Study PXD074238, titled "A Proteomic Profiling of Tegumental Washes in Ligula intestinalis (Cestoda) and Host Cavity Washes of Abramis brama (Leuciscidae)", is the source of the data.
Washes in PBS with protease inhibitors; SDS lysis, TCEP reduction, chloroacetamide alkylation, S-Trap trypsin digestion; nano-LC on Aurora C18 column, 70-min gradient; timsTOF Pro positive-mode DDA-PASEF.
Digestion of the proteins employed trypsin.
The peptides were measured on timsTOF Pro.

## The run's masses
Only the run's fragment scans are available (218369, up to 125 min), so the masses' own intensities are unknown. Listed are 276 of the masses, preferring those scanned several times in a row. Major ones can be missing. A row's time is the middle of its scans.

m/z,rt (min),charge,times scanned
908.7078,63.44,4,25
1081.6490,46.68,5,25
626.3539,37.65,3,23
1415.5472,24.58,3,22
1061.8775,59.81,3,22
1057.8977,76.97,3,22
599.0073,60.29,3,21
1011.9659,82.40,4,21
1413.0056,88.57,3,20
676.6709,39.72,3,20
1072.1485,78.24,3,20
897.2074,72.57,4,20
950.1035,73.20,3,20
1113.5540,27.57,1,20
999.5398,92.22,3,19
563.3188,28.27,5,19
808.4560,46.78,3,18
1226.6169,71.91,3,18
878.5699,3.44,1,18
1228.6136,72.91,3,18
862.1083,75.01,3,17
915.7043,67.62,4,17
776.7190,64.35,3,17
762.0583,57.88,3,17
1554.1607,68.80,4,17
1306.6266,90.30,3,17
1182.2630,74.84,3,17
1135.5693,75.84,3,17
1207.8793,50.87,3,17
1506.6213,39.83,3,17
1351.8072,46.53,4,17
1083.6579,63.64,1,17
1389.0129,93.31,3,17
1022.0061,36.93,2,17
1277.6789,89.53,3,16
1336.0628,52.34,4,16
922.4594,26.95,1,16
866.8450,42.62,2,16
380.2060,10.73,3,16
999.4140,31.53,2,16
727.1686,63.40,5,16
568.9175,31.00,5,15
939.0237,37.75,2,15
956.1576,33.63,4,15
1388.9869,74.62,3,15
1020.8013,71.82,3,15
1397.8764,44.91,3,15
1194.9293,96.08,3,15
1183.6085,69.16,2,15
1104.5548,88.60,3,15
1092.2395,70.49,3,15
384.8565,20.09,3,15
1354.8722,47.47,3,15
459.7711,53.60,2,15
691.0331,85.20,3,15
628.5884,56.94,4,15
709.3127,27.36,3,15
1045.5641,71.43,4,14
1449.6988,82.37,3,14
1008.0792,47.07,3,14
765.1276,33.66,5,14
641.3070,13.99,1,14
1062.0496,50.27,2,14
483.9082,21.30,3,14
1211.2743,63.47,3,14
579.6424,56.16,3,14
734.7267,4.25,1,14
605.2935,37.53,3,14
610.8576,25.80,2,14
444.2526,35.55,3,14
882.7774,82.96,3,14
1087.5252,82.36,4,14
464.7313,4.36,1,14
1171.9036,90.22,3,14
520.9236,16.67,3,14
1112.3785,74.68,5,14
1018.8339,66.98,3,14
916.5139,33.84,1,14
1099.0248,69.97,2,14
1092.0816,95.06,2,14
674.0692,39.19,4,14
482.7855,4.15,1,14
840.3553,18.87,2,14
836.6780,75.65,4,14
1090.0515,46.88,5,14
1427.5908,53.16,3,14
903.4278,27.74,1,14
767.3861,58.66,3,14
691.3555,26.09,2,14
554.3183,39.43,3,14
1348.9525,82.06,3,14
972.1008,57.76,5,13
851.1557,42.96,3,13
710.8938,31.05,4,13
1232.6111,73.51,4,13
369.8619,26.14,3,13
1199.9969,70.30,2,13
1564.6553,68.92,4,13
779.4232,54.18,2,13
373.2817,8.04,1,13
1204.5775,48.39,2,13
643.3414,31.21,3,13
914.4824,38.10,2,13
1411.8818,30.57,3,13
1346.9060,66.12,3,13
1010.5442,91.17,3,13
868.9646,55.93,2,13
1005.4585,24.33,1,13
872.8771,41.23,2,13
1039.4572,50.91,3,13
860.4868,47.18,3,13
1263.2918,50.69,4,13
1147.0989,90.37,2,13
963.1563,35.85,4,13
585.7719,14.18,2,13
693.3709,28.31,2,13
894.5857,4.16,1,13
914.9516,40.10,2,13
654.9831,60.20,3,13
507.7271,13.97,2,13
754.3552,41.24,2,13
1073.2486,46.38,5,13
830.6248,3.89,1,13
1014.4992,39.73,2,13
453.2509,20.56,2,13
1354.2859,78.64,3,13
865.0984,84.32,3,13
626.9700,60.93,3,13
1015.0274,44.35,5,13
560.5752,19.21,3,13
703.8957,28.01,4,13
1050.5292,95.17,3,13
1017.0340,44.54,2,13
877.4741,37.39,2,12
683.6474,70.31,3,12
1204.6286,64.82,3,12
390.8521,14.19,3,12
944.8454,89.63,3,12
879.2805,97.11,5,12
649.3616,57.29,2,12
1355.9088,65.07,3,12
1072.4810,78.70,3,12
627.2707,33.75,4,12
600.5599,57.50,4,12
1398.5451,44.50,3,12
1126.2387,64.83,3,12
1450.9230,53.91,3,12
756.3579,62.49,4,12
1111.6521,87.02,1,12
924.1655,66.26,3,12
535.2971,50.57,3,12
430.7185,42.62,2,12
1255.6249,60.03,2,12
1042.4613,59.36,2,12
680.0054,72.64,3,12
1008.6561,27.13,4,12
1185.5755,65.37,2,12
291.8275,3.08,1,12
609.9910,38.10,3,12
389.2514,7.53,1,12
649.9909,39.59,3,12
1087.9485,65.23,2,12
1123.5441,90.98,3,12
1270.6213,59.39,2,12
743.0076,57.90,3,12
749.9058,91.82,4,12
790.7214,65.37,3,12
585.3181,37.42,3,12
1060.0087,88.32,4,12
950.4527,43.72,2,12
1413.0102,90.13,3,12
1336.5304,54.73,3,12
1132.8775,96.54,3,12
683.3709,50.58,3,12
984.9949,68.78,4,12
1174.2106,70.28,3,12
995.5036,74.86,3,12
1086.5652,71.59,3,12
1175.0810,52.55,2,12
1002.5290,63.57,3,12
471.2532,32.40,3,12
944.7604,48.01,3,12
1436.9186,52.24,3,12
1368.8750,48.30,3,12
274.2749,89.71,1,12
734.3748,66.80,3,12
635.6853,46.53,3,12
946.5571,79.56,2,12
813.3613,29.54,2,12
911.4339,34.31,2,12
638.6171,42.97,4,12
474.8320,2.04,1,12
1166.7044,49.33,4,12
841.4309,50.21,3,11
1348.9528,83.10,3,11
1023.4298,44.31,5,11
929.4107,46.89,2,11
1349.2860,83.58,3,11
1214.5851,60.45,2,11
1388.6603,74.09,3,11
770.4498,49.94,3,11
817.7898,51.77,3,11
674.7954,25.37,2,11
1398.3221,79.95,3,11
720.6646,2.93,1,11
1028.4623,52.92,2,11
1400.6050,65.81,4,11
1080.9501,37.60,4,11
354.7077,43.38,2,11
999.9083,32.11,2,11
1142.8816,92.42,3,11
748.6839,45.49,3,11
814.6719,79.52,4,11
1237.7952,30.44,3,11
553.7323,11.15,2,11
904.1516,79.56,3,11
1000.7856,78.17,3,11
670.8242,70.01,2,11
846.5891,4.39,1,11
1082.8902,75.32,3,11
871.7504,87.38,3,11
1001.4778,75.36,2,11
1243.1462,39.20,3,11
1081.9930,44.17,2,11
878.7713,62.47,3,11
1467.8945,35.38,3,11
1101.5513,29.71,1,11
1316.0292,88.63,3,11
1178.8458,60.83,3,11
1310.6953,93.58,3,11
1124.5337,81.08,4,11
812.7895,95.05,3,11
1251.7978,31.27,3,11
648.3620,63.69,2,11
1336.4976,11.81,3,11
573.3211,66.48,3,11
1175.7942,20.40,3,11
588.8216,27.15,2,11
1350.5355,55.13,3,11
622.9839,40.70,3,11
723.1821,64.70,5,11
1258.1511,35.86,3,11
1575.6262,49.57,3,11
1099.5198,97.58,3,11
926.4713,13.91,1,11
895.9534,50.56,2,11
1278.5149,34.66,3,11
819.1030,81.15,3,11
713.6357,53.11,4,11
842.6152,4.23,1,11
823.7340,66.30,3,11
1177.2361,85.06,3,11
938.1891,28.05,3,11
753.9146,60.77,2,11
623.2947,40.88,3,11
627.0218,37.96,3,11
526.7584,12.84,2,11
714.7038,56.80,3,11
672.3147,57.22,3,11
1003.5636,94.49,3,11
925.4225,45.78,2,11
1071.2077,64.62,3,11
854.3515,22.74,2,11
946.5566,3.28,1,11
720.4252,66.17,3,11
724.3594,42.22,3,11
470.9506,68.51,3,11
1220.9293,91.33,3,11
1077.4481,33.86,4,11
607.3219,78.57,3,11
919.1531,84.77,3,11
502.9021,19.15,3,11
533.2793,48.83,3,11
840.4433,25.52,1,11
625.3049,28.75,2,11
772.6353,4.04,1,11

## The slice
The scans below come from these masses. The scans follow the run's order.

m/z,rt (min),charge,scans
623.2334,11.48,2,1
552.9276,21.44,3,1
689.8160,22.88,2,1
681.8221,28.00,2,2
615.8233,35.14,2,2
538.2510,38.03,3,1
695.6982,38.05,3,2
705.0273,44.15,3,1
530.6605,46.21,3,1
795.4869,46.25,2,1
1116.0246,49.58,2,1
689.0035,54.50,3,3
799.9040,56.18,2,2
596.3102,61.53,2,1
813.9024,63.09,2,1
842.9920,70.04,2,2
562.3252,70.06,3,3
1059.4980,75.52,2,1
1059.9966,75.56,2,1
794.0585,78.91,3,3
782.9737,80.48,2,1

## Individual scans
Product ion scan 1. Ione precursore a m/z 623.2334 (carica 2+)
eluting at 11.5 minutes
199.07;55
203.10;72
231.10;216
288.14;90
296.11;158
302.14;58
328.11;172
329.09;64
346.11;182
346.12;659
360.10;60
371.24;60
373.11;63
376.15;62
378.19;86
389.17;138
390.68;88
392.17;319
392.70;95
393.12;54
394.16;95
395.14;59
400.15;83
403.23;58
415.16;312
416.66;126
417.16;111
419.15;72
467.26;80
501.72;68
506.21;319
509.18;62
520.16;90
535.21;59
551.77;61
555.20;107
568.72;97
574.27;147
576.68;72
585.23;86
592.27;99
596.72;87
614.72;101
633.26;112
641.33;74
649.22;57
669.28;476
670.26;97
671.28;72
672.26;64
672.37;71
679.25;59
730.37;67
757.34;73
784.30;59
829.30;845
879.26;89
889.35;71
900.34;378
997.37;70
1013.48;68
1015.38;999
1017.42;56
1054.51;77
Possible peptides:
#1 TEDAC(cam)YNC(cam)GR | 99%
Marked peaks: 203.10: a2 | 231.10: b2 | 328.11: b3-H2O | 346.12: b3 | 392.17: y3 | 415.16: y6++ | 417.16: b4 | 506.21: y4 | 614.72: p-NH3++ | 669.28: y5 | 829.30: y6 | 900.34: y7 | 997.37: y8-H2O | 1015.38: y8

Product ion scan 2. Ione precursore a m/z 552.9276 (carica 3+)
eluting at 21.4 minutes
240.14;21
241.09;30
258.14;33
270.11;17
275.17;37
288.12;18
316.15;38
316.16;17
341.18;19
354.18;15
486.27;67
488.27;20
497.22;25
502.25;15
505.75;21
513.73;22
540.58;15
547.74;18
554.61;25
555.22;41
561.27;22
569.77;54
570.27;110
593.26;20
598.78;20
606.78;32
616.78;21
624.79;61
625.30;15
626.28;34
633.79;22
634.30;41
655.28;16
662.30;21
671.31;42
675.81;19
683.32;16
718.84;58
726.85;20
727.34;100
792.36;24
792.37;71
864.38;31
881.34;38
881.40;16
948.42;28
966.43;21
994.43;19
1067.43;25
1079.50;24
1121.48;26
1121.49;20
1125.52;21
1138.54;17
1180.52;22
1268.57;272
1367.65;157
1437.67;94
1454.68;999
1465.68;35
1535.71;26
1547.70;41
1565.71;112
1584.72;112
Possible peptides: none found

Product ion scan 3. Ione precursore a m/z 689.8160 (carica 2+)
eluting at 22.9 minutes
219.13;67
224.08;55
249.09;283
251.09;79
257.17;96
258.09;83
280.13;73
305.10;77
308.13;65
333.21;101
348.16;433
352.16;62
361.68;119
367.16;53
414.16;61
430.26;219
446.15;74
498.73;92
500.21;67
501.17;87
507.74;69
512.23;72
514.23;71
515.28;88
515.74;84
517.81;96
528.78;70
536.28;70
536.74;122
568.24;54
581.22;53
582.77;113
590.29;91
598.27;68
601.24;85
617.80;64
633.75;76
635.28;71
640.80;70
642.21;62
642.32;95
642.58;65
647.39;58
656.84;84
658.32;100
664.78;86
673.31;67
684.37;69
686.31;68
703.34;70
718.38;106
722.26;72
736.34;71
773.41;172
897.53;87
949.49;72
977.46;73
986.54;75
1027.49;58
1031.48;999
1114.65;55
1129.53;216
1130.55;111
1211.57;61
Possible peptides:
#1 TM(ox)VPC(cam)QDTPSVK | 90%
Marked peaks: 249.09: b2 | 333.21: y3 | 348.16: b3 | 1031.48: y9 | 1130.55: y10

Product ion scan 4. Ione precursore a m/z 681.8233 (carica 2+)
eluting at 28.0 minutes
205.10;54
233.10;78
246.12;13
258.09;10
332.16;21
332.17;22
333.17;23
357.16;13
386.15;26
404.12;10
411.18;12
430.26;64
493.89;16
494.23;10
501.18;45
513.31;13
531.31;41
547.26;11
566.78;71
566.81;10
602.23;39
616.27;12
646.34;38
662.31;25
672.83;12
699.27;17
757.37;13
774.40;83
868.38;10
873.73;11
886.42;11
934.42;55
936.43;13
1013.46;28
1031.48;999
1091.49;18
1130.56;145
Compared with scan 3, the neutral mass is about 15.99 Da lighter. Recurring here: scan 3's y9 and y10. Moved by the same mass: scan 3's b2 to 233.10.
Possible peptides:
#1 TMVPC(cam)QDTPSVK | 99%
Marked peaks: 205.10: a2 | 233.10: b2 | 258.09: int(PC(cam)) | 332.16: b3 | 357.16: int(VPC(cam)) | 386.15: int(PC(cam)Q) | 404.12: int(C(cam)QD) | 430.26: y4 | 501.18: int(PC(cam)QD) | 513.31: y5-H2O | 531.31: y5 | 646.34: y6 | 672.83: p-H2O++ | 699.27: int(PC(cam)QDTP) | 757.37: y7-NH3 | 774.40: y7 | 934.42: y8 | 1013.46: y9-H2O | 1031.48: y9 | 1130.56: y10

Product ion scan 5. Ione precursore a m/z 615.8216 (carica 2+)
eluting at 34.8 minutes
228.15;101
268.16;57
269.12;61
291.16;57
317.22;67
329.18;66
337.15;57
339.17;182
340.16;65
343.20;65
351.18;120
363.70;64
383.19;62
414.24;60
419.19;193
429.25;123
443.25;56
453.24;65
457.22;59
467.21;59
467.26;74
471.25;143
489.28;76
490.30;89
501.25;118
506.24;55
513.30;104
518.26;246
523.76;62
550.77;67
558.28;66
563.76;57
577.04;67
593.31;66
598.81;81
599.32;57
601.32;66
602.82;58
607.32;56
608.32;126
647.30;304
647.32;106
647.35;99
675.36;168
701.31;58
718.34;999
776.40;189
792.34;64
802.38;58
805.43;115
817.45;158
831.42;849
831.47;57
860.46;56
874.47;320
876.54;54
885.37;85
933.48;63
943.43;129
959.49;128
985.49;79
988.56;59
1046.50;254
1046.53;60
Possible peptides:
#1 ALSQLAEVEDR | 99%
Marked peaks: 383.19: b4-NH3 | 419.19: y3 | 471.25: y8-H2O++ | 513.30: b5 | 518.26: y4 | 523.76: y9++ | 647.30: y5 | 701.31: y6-NH3 | 718.34: y6 | 831.42: y7 | 959.49: y8 | 1046.50: y9

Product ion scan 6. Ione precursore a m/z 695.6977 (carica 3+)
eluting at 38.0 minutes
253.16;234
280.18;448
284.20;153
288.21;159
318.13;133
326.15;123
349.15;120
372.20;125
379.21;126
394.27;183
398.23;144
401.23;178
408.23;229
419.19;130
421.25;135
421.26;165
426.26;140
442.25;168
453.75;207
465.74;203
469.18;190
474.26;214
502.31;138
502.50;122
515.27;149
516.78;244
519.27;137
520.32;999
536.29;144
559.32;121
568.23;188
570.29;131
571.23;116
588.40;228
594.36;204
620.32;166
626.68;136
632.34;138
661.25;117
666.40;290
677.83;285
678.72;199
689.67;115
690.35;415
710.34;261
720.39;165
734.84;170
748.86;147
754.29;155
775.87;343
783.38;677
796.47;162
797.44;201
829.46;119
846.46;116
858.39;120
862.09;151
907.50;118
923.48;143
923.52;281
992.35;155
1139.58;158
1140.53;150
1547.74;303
Possible peptides:
#1 HGLLVPNNTTDQELQHIR | 90%
Marked peaks: 280.18: a3 | 288.21: y2 | 318.13: int(TTD) | 379.21: int(LQH) | 398.23: y6++ | 408.23: y3-NH3 | 421.26: b4 | 453.75: y7-NH3++ | 502.31: b5-H2O | 515.27: b10-H2O++ | 520.32: b5 | 536.29: y4-NH3 | 570.29: y9++ | 666.40: y5 | 677.83: y11++ | 710.34: b13++ | 783.38: y13++ | 923.52: y7 | 1139.58: y9 | 1547.74: y13-H2O

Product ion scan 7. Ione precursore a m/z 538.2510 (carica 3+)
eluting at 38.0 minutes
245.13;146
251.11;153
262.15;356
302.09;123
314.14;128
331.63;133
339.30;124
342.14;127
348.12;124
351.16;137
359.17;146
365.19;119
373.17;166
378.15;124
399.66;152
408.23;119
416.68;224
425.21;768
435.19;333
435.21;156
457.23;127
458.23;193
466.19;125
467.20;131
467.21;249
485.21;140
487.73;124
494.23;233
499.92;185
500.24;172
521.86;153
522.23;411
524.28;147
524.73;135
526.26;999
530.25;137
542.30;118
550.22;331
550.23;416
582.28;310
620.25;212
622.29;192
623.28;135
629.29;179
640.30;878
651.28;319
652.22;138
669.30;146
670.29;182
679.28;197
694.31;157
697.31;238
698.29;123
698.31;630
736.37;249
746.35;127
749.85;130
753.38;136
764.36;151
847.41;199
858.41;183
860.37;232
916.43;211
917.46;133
Possible peptides:
#1 DPEAHFYLNTYSR | 99%
Marked peaks: 262.15: y2 | 425.21: y3 | 435.19: int(PEAH) | 466.19: int(NTYS) | 522.23: a5 | 526.26: y4 | 550.23: b5 | 622.29: y5-H2O | 623.28: y5-NH3 | 640.30: y5 | 669.30: a6 | 679.28: b6-H2O | 697.31: b6 | 736.37: y6-NH3 | 753.38: y6 | 860.37: b7 | 916.43: y7

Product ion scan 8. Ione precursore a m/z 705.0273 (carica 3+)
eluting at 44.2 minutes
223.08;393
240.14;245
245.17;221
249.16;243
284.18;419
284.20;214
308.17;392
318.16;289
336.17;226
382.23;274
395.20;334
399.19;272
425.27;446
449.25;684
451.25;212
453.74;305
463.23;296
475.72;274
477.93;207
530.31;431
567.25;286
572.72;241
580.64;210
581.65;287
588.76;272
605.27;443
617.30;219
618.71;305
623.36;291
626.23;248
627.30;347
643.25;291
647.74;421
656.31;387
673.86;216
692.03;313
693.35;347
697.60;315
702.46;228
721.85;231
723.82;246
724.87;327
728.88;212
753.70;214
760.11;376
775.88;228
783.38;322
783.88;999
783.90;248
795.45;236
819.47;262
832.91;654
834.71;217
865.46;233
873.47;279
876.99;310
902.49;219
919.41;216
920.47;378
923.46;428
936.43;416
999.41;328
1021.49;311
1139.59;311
Possible peptides:
#1 (fo)-HGLLVPNNTTDQELQHIR | 40%
#2 none of these | 60%
Marked peaks: 223.08: b2 | 284.20: int(GLL) | 308.17: a3 | 318.16: b3-H2O | 336.17: b3 | 425.27: y3 | 449.25: b4 | 453.74: y7-NH3++ | 530.31: b5-H2O | 783.38: y13++ | 795.45: y6 | 832.91: y14++ | 873.47: b8 | 1021.49: y8-NH3 | 1139.59: y9

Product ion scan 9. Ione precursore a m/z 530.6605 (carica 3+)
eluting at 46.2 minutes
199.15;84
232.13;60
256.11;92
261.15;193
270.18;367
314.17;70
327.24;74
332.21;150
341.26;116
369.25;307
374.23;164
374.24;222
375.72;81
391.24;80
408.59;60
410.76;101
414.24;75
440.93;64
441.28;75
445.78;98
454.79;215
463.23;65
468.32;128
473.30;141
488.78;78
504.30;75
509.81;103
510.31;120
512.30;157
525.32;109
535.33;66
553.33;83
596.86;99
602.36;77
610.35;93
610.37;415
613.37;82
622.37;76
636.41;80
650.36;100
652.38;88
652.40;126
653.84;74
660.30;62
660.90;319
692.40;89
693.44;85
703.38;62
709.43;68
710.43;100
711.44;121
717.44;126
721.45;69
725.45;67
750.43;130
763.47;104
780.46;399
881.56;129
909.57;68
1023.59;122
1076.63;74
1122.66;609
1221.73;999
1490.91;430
Possible peptides:
#1 VGLVVVDKAVHVLNK | 99%
Marked peaks: 261.15: y2 | 270.18: b3 | 369.25: b4 | 374.24: y3 | 441.28: b9++ | 454.79: y8++ | 468.32: b5 | 473.30: y4 | 512.30: y9++ | 553.33: y10-NH3++ | 602.36: y11-H2O++ | 610.37: y5 | 652.40: y12-NH3++ | 660.90: y12++ | 692.40: y6-NH3 | 709.43: y6 | 717.44: y13++ | 780.46: y7 | 1023.59: y9 | 1122.66: y10 | 1221.73: y11 | 1490.91: y14

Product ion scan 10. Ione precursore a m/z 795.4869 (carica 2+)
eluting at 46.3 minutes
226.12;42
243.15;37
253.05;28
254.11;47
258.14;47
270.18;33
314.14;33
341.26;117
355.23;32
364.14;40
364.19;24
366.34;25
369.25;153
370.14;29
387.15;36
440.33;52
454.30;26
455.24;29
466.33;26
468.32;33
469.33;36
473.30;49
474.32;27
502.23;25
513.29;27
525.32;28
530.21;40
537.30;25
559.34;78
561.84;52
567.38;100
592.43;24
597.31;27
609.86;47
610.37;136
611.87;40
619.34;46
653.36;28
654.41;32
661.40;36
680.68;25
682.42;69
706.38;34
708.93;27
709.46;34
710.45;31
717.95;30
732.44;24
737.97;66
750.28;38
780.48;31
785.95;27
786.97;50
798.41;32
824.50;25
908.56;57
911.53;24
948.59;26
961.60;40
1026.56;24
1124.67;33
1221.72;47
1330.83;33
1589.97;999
Same neutral mass as scan 9, at another charge and at about the same time. The peaks in common include scan 9's b3, b4, b5, y4, y5, y7 and y11.
Possible peptides:
#1 VGLVVVDKAVHVLNK | 99%
Marked peaks: 270.18: b3 | 369.25: b4 | 440.33: a5 | 468.32: b5 | 473.30: y4 | 559.34: b11++ | 561.84: y10++ | 567.38: b6 | 610.37: y5 | 682.42: b7 | 708.93: y13-NH3++ | 780.48: y7 | 786.97: p-NH3++ | 908.56: y8 | 1221.72: y11 | 1589.97: p

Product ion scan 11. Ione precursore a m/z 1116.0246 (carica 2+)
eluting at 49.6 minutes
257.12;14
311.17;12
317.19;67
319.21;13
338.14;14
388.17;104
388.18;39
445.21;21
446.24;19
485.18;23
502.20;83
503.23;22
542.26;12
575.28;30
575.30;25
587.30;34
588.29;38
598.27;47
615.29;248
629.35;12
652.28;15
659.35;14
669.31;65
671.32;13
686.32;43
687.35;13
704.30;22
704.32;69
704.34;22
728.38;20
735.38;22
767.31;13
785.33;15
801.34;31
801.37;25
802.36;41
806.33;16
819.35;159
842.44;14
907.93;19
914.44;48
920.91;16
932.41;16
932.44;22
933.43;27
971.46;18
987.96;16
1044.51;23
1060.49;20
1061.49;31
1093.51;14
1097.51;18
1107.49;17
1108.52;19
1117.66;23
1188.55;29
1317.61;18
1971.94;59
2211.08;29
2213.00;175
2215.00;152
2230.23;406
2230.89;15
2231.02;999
Possible peptides:
#1 MQQNIADLEQQLDEEEAAR | 99%
Marked peaks: 317.19: y3 | 388.17: b3 | 446.24: y4 | 485.18: b4-NH3 | 502.20: b4 | 575.28: y5 | 587.30: a5 | 598.27: b5-NH3 | 615.29: b5 | 669.31: b6-NH3 | 686.32: b6 | 704.32: y6 | 801.34: b7 | 819.35: y7 | 914.44: b8 | 932.44: y8 | 1060.49: y9 | 1107.49: p-NH3++ | 1188.55: y10 | 1317.61: y11 | 1971.94: y17 | 2231.02: p

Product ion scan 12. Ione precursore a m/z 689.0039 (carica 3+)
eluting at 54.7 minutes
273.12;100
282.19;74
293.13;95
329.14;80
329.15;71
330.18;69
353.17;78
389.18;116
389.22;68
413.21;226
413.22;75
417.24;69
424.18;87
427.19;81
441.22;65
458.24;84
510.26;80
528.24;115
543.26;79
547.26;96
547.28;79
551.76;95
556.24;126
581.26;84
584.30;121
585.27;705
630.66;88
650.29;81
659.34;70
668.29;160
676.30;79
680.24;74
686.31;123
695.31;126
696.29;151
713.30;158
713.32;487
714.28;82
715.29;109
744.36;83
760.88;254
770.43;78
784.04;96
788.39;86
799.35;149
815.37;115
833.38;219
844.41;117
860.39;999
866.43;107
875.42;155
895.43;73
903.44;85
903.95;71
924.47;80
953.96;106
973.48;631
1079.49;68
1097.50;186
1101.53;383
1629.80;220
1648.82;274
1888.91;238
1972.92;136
Possible peptides: no confident match

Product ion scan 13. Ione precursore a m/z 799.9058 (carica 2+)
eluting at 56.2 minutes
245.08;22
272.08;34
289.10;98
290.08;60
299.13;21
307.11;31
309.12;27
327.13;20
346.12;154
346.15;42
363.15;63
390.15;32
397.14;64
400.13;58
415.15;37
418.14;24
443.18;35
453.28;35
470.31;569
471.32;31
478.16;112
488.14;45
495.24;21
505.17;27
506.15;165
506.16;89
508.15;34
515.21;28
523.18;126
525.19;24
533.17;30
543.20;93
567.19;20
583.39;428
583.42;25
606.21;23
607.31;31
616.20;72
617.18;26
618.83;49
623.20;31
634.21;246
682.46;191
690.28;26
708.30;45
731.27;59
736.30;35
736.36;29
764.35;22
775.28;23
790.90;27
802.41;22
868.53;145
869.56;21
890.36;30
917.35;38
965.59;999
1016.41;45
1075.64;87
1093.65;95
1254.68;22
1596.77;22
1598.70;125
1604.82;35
Possible peptides:
#1 TDEC(cam)QPWVLPVVR | 99%
Marked peaks: 245.08: int(DE) | 289.10: int(C(cam)Q) | 290.08: int(EC(cam)) | 346.12: b3 | 400.13: int(EC(cam)Q-H2O) | 418.14: int(EC(cam)Q) | 453.28: y4-NH3 | 470.31: y4 | 478.16: a4 | 488.14: b4-H2O | 506.15: b4 | 533.17: int(DEC(cam)Q) | 583.39: y5 | 616.20: b5-H2O | 617.18: b5-NH3 | 618.83: y10-NH3++ | 634.21: b5 | 682.46: y6 | 731.27: b6 | 790.90: p-H2O++ | 868.53: y7 | 917.35: b7 | 965.59: y8 | 1016.41: b8 | 1093.65: y9

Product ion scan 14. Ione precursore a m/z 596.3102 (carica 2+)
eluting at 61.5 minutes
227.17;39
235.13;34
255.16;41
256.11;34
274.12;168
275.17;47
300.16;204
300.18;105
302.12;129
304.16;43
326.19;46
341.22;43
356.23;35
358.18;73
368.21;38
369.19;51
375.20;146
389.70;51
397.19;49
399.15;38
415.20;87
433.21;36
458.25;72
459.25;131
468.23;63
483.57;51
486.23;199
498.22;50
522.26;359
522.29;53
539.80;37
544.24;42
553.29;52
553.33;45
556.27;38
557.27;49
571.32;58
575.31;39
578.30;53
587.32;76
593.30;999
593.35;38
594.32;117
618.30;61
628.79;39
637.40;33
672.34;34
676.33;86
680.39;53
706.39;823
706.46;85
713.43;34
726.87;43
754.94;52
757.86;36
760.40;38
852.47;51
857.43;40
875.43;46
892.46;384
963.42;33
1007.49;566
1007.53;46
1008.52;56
Possible peptides:
#1 AIDWLAFAER | 99%
Marked peaks: 300.16: b3 | 304.16: y2 | 358.18: y3-NH3 | 375.20: y3 | 415.20: int(IDW) | 468.23: b4-H2O | 486.23: b4 | 522.26: y4 | 593.30: y5 | 706.39: y6 | 875.43: y7-NH3 | 892.46: y7 | 1007.49: y8

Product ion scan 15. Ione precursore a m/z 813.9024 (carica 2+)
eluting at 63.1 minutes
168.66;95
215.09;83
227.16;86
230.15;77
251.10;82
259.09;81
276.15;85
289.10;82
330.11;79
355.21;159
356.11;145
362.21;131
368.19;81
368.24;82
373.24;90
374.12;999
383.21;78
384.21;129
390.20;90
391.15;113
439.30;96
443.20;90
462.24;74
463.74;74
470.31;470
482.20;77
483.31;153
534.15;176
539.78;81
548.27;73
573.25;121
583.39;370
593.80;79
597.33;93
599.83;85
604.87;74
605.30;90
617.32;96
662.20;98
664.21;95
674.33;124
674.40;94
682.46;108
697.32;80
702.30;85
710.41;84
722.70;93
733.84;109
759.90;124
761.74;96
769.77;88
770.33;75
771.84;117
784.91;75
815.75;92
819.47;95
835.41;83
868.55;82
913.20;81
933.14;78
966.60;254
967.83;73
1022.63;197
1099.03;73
Relative to scan 13, this peptide measures about 27.99 Da heavier. Recurring here: that scan's y4, y5, y6 and y7. Shifted by that mass: that scan's b3 to 374.12, b4 to 534.15, b5 to 662.20.
Possible peptides:
#1 (fo)-TDEC(cam)QPWVLPVVR | 85%
#2 none of these | 15%
Marked peaks: 356.11: b3-H2O | 374.12: b3 | 470.31: y4 | 483.31: y8++ | 534.15: b4 | 583.39: y5 | 662.20: b5 | 682.46: y6 | 868.55: y7

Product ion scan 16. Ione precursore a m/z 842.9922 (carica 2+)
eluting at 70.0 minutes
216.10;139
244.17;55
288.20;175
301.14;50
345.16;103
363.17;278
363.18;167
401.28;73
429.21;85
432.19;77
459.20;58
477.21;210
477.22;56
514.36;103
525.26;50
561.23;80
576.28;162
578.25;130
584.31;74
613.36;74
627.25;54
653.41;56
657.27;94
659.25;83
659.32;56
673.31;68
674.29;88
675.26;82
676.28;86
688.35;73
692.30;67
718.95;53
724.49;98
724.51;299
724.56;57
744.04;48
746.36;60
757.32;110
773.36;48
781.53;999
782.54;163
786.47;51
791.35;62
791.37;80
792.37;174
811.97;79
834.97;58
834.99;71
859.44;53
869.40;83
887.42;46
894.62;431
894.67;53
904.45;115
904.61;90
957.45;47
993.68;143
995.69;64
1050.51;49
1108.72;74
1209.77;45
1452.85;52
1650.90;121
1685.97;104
Possible peptides:
#1 NTFNTNVIGPLLIIR | 99%
Marked peaks: 216.10: b2 | 288.20: y2 | 345.16: b3-H2O | 363.17: b3 | 401.28: y3 | 429.21: int(NTNV) | 459.20: b4-H2O | 477.21: b4 | 514.36: y4 | 561.23: b5-NH3 | 578.25: b5 | 653.41: y12-NH3++ | 674.29: b6-H2O | 675.26: b6-NH3 | 692.30: b6 | 724.51: y6 | 773.36: b7-H2O | 781.53: y7 | 791.37: b7 | 887.42: b8-NH3 | 894.62: y8 | 904.45: b8 | 993.68: y9 | 1452.85: y13-NH3

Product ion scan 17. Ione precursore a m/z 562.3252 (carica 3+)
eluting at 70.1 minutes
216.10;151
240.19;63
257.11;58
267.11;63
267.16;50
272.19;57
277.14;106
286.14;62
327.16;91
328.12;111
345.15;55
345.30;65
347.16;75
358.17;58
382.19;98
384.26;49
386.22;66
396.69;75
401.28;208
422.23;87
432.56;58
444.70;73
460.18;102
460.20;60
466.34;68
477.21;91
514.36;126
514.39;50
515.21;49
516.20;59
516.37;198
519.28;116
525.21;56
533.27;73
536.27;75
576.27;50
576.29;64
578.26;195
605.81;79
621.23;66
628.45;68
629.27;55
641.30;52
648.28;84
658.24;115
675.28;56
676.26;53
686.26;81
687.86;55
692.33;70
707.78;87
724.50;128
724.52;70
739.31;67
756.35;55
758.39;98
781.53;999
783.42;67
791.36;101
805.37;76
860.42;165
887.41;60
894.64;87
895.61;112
The same neutral mass as scan 16, at another charge and at about the same time. Shared peaks include scan 16's b2, b4, b5, b7, y3, y6 and y7.
Possible peptides:
#1 NTFNTNVIGPLLIIR | 99%
Marked peaks: 216.10: b2 | 345.15: b3-H2O | 384.26: y3-NH3 | 401.28: y3 | 460.18: b4-NH3 | 477.21: b4 | 578.26: b5 | 675.28: b6-NH3 | 724.50: y6 | 781.53: y7 | 791.36: b7

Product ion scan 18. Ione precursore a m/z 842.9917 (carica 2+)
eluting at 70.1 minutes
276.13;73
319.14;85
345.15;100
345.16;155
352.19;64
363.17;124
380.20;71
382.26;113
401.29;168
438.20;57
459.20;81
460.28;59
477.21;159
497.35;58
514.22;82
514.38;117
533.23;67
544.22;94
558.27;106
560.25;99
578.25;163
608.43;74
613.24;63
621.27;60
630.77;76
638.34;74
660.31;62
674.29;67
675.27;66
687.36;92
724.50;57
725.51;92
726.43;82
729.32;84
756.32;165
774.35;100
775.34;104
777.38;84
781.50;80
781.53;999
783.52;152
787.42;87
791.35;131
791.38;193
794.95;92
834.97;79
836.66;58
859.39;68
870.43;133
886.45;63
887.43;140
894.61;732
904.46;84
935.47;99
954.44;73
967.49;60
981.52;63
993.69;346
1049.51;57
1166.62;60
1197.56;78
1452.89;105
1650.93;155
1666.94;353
The same precursor as scan 16 and at about the same time. Recurring here: that scan's b5, b7, b8, y3, y6, y7, y8 and y9.
Possible peptides:
#1 NTFNTNVIGPLLIIR | 99%
Marked peaks: 345.15: b3-H2O | 363.17: b3 | 401.29: y3 | 459.20: b4-H2O | 477.21: b4 | 497.35: y9++ | 514.38: y4 | 560.25: b5-H2O | 578.25: b5 | 674.29: b6-H2O | 675.27: b6-NH3 | 724.50: y6 | 726.43: y13-H2O++ | 774.35: b7-NH3 | 781.53: y7 | 791.38: b7 | 886.45: b8-H2O | 887.43: b8-NH3 | 894.61: y8 | 904.46: b8 | 993.69: y9 | 1452.89: y13-NH3

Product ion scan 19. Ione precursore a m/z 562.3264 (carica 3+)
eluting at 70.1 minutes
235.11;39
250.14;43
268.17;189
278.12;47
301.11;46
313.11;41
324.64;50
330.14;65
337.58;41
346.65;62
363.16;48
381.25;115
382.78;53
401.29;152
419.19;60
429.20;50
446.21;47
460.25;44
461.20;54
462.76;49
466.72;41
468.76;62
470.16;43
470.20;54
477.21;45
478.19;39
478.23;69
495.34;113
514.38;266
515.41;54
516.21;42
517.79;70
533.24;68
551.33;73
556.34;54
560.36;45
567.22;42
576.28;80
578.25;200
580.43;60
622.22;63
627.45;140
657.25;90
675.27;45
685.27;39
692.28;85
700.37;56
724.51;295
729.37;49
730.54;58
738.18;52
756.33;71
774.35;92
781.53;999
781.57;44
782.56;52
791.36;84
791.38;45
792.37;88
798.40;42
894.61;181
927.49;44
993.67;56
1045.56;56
The same precursor as scan 17 and at about the same time. The peaks in common include that scan's b4, b5, b7, y3, y6 and y7.
Possible peptides:
#1 NTFNTNVIGPLLIIR | 99%
Marked peaks: 330.14: int(NTN) | 363.16: b3 | 401.29: y3 | 429.20: int(NTNV) | 477.21: b4 | 514.38: y4 | 578.25: b5 | 627.45: y5 | 675.27: b6-NH3 | 692.28: b6 | 724.51: y6 | 774.35: b7-NH3 | 781.53: y7 | 791.36: b7 | 894.61: y8 | 993.67: y9

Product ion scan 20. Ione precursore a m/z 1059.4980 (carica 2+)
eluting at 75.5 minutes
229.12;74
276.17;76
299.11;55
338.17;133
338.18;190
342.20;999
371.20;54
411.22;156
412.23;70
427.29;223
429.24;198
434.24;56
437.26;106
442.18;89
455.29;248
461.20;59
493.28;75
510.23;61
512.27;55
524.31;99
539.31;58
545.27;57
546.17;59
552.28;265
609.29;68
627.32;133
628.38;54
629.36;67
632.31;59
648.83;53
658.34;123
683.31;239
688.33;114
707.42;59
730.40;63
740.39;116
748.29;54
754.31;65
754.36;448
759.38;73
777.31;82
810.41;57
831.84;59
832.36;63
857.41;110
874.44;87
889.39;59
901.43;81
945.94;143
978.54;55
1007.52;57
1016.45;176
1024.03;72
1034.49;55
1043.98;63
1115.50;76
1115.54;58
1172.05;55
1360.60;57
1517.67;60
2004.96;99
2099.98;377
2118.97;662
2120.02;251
Possible peptides:
#1 LDLLSDTNMVDFAMDVYR | 99%
Marked peaks: 338.18: y2 | 342.20: b3 | 427.29: a4 | 429.24: int(DLLS) | 455.29: b4 | 524.31: b5-H2O | 552.28: y4 | 683.31: y5 | 740.39: b7-H2O | 754.36: y6 | 832.36: y14++ | 901.43: y7 | 1016.45: y8 | 1360.60: y11

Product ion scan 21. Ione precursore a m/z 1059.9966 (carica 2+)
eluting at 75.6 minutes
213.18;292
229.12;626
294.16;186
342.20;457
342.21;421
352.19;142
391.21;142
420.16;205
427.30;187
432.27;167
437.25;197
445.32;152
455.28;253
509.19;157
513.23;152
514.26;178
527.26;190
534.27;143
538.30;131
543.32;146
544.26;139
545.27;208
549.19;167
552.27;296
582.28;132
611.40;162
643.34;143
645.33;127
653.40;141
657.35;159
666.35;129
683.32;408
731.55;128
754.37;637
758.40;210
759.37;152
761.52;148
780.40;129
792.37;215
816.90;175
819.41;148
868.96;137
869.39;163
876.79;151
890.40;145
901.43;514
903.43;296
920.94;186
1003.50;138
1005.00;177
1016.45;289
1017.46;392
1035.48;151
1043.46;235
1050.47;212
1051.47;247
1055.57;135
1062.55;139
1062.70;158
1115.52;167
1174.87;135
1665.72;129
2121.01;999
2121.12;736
Possible peptides:
#1 LDLLSDTNMVDFAMDVYR via the M+1 peak | 95%
Marked peaks: 229.12: b2 | 342.20: b3 | 437.25: y3 | 455.28: b4 | 534.27: y4-H2O | 552.27: y4 | 657.35: b6 | 683.32: y5 | 754.37: y6 | 758.40: b7 | 901.43: y7 | 1016.45: y8 | 1017.46: y8 isotope | 1050.47: p-H2O++ | 1115.52: y9

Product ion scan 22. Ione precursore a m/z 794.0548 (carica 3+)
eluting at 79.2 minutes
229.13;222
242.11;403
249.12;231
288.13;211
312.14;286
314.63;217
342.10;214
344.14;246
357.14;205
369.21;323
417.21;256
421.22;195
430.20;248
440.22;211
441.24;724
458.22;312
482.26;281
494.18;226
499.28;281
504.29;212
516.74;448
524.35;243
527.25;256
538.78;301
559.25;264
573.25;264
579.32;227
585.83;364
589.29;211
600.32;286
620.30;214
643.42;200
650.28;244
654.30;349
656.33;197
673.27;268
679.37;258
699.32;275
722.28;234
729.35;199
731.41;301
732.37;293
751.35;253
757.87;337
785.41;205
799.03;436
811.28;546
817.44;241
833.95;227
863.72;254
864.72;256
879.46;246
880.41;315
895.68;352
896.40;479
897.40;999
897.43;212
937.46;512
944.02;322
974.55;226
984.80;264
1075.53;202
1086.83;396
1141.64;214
Possible peptides:
#1 YPITEFQPVYFVAESFEDAK | 60%
#2 none of these | 40%
Marked peaks: 751.35: b6 | 880.41: y15-NH3++ | 896.40: y8 | 1075.53: b9

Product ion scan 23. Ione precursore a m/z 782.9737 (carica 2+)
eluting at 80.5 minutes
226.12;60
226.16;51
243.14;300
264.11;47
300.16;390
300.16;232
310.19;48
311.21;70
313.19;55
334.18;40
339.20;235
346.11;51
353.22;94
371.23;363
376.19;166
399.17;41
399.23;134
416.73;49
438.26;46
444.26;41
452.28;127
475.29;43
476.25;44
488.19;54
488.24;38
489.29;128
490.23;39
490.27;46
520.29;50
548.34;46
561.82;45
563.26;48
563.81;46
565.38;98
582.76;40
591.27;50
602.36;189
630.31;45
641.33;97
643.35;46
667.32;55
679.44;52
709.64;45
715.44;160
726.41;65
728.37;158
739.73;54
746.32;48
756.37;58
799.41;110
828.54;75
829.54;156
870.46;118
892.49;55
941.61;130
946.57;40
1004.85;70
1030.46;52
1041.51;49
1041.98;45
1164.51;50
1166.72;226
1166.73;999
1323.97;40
Possible peptides:
#1 LEGVPQILILLSGGR | 60%
#2 LEGVPQLLILLSGGR | 40%
Mass alone cannot separate the I and L versions.
Marked peaks for the first candidate: 243.14: b2 | 300.16: b3 | 339.20: int(PQI) | 371.23: a4 | 376.19: y4 | 399.23: b4 | 489.29: y5 | 602.36: y6 | 715.44: y7 | 828.54: y8 | 941.61: y9 | 946.57: b9-NH3 | 1166.73: y11

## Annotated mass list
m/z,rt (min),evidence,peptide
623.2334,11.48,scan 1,TEDAC(cam)YNC(cam)GR
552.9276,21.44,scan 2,unknown
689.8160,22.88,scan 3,TM(ox)VPC(cam)QDTPSVK
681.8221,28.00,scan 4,TMVPC(cam)QDTPSVK
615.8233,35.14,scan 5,ALSQLAEVEDR
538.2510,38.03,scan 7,DPEAHFYLNTYSR
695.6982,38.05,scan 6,HGLLVPNNTTDQELQHIR
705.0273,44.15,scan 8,(fo)-HGLLVPNNTTDQELQHIR (only a guess)
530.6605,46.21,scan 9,VGLVVVDKAVHVLNK
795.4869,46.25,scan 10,VGLVVVDKAVHVLNK
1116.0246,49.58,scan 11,MQQNIADLEQQLDEEEAAR
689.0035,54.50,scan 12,unknown
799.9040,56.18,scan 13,TDEC(cam)QPWVLPVVR
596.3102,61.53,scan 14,AIDWLAFAER
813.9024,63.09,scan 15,(fo)-TDEC(cam)QPWVLPVVR
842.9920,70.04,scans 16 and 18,NTFNTNVIGPLLIIR
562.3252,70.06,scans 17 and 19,NTFNTNVIGPLLIIR
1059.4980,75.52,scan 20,LDLLSDTNMVDFAMDVYR
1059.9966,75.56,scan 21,LDLLSDTNMVDFAMDVYR via the M+1 peak
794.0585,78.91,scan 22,YPITEFQPVYFVAESFEDAK (uncertain)
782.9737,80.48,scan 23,LEGVPQILILLSGGR (I or L uncertain)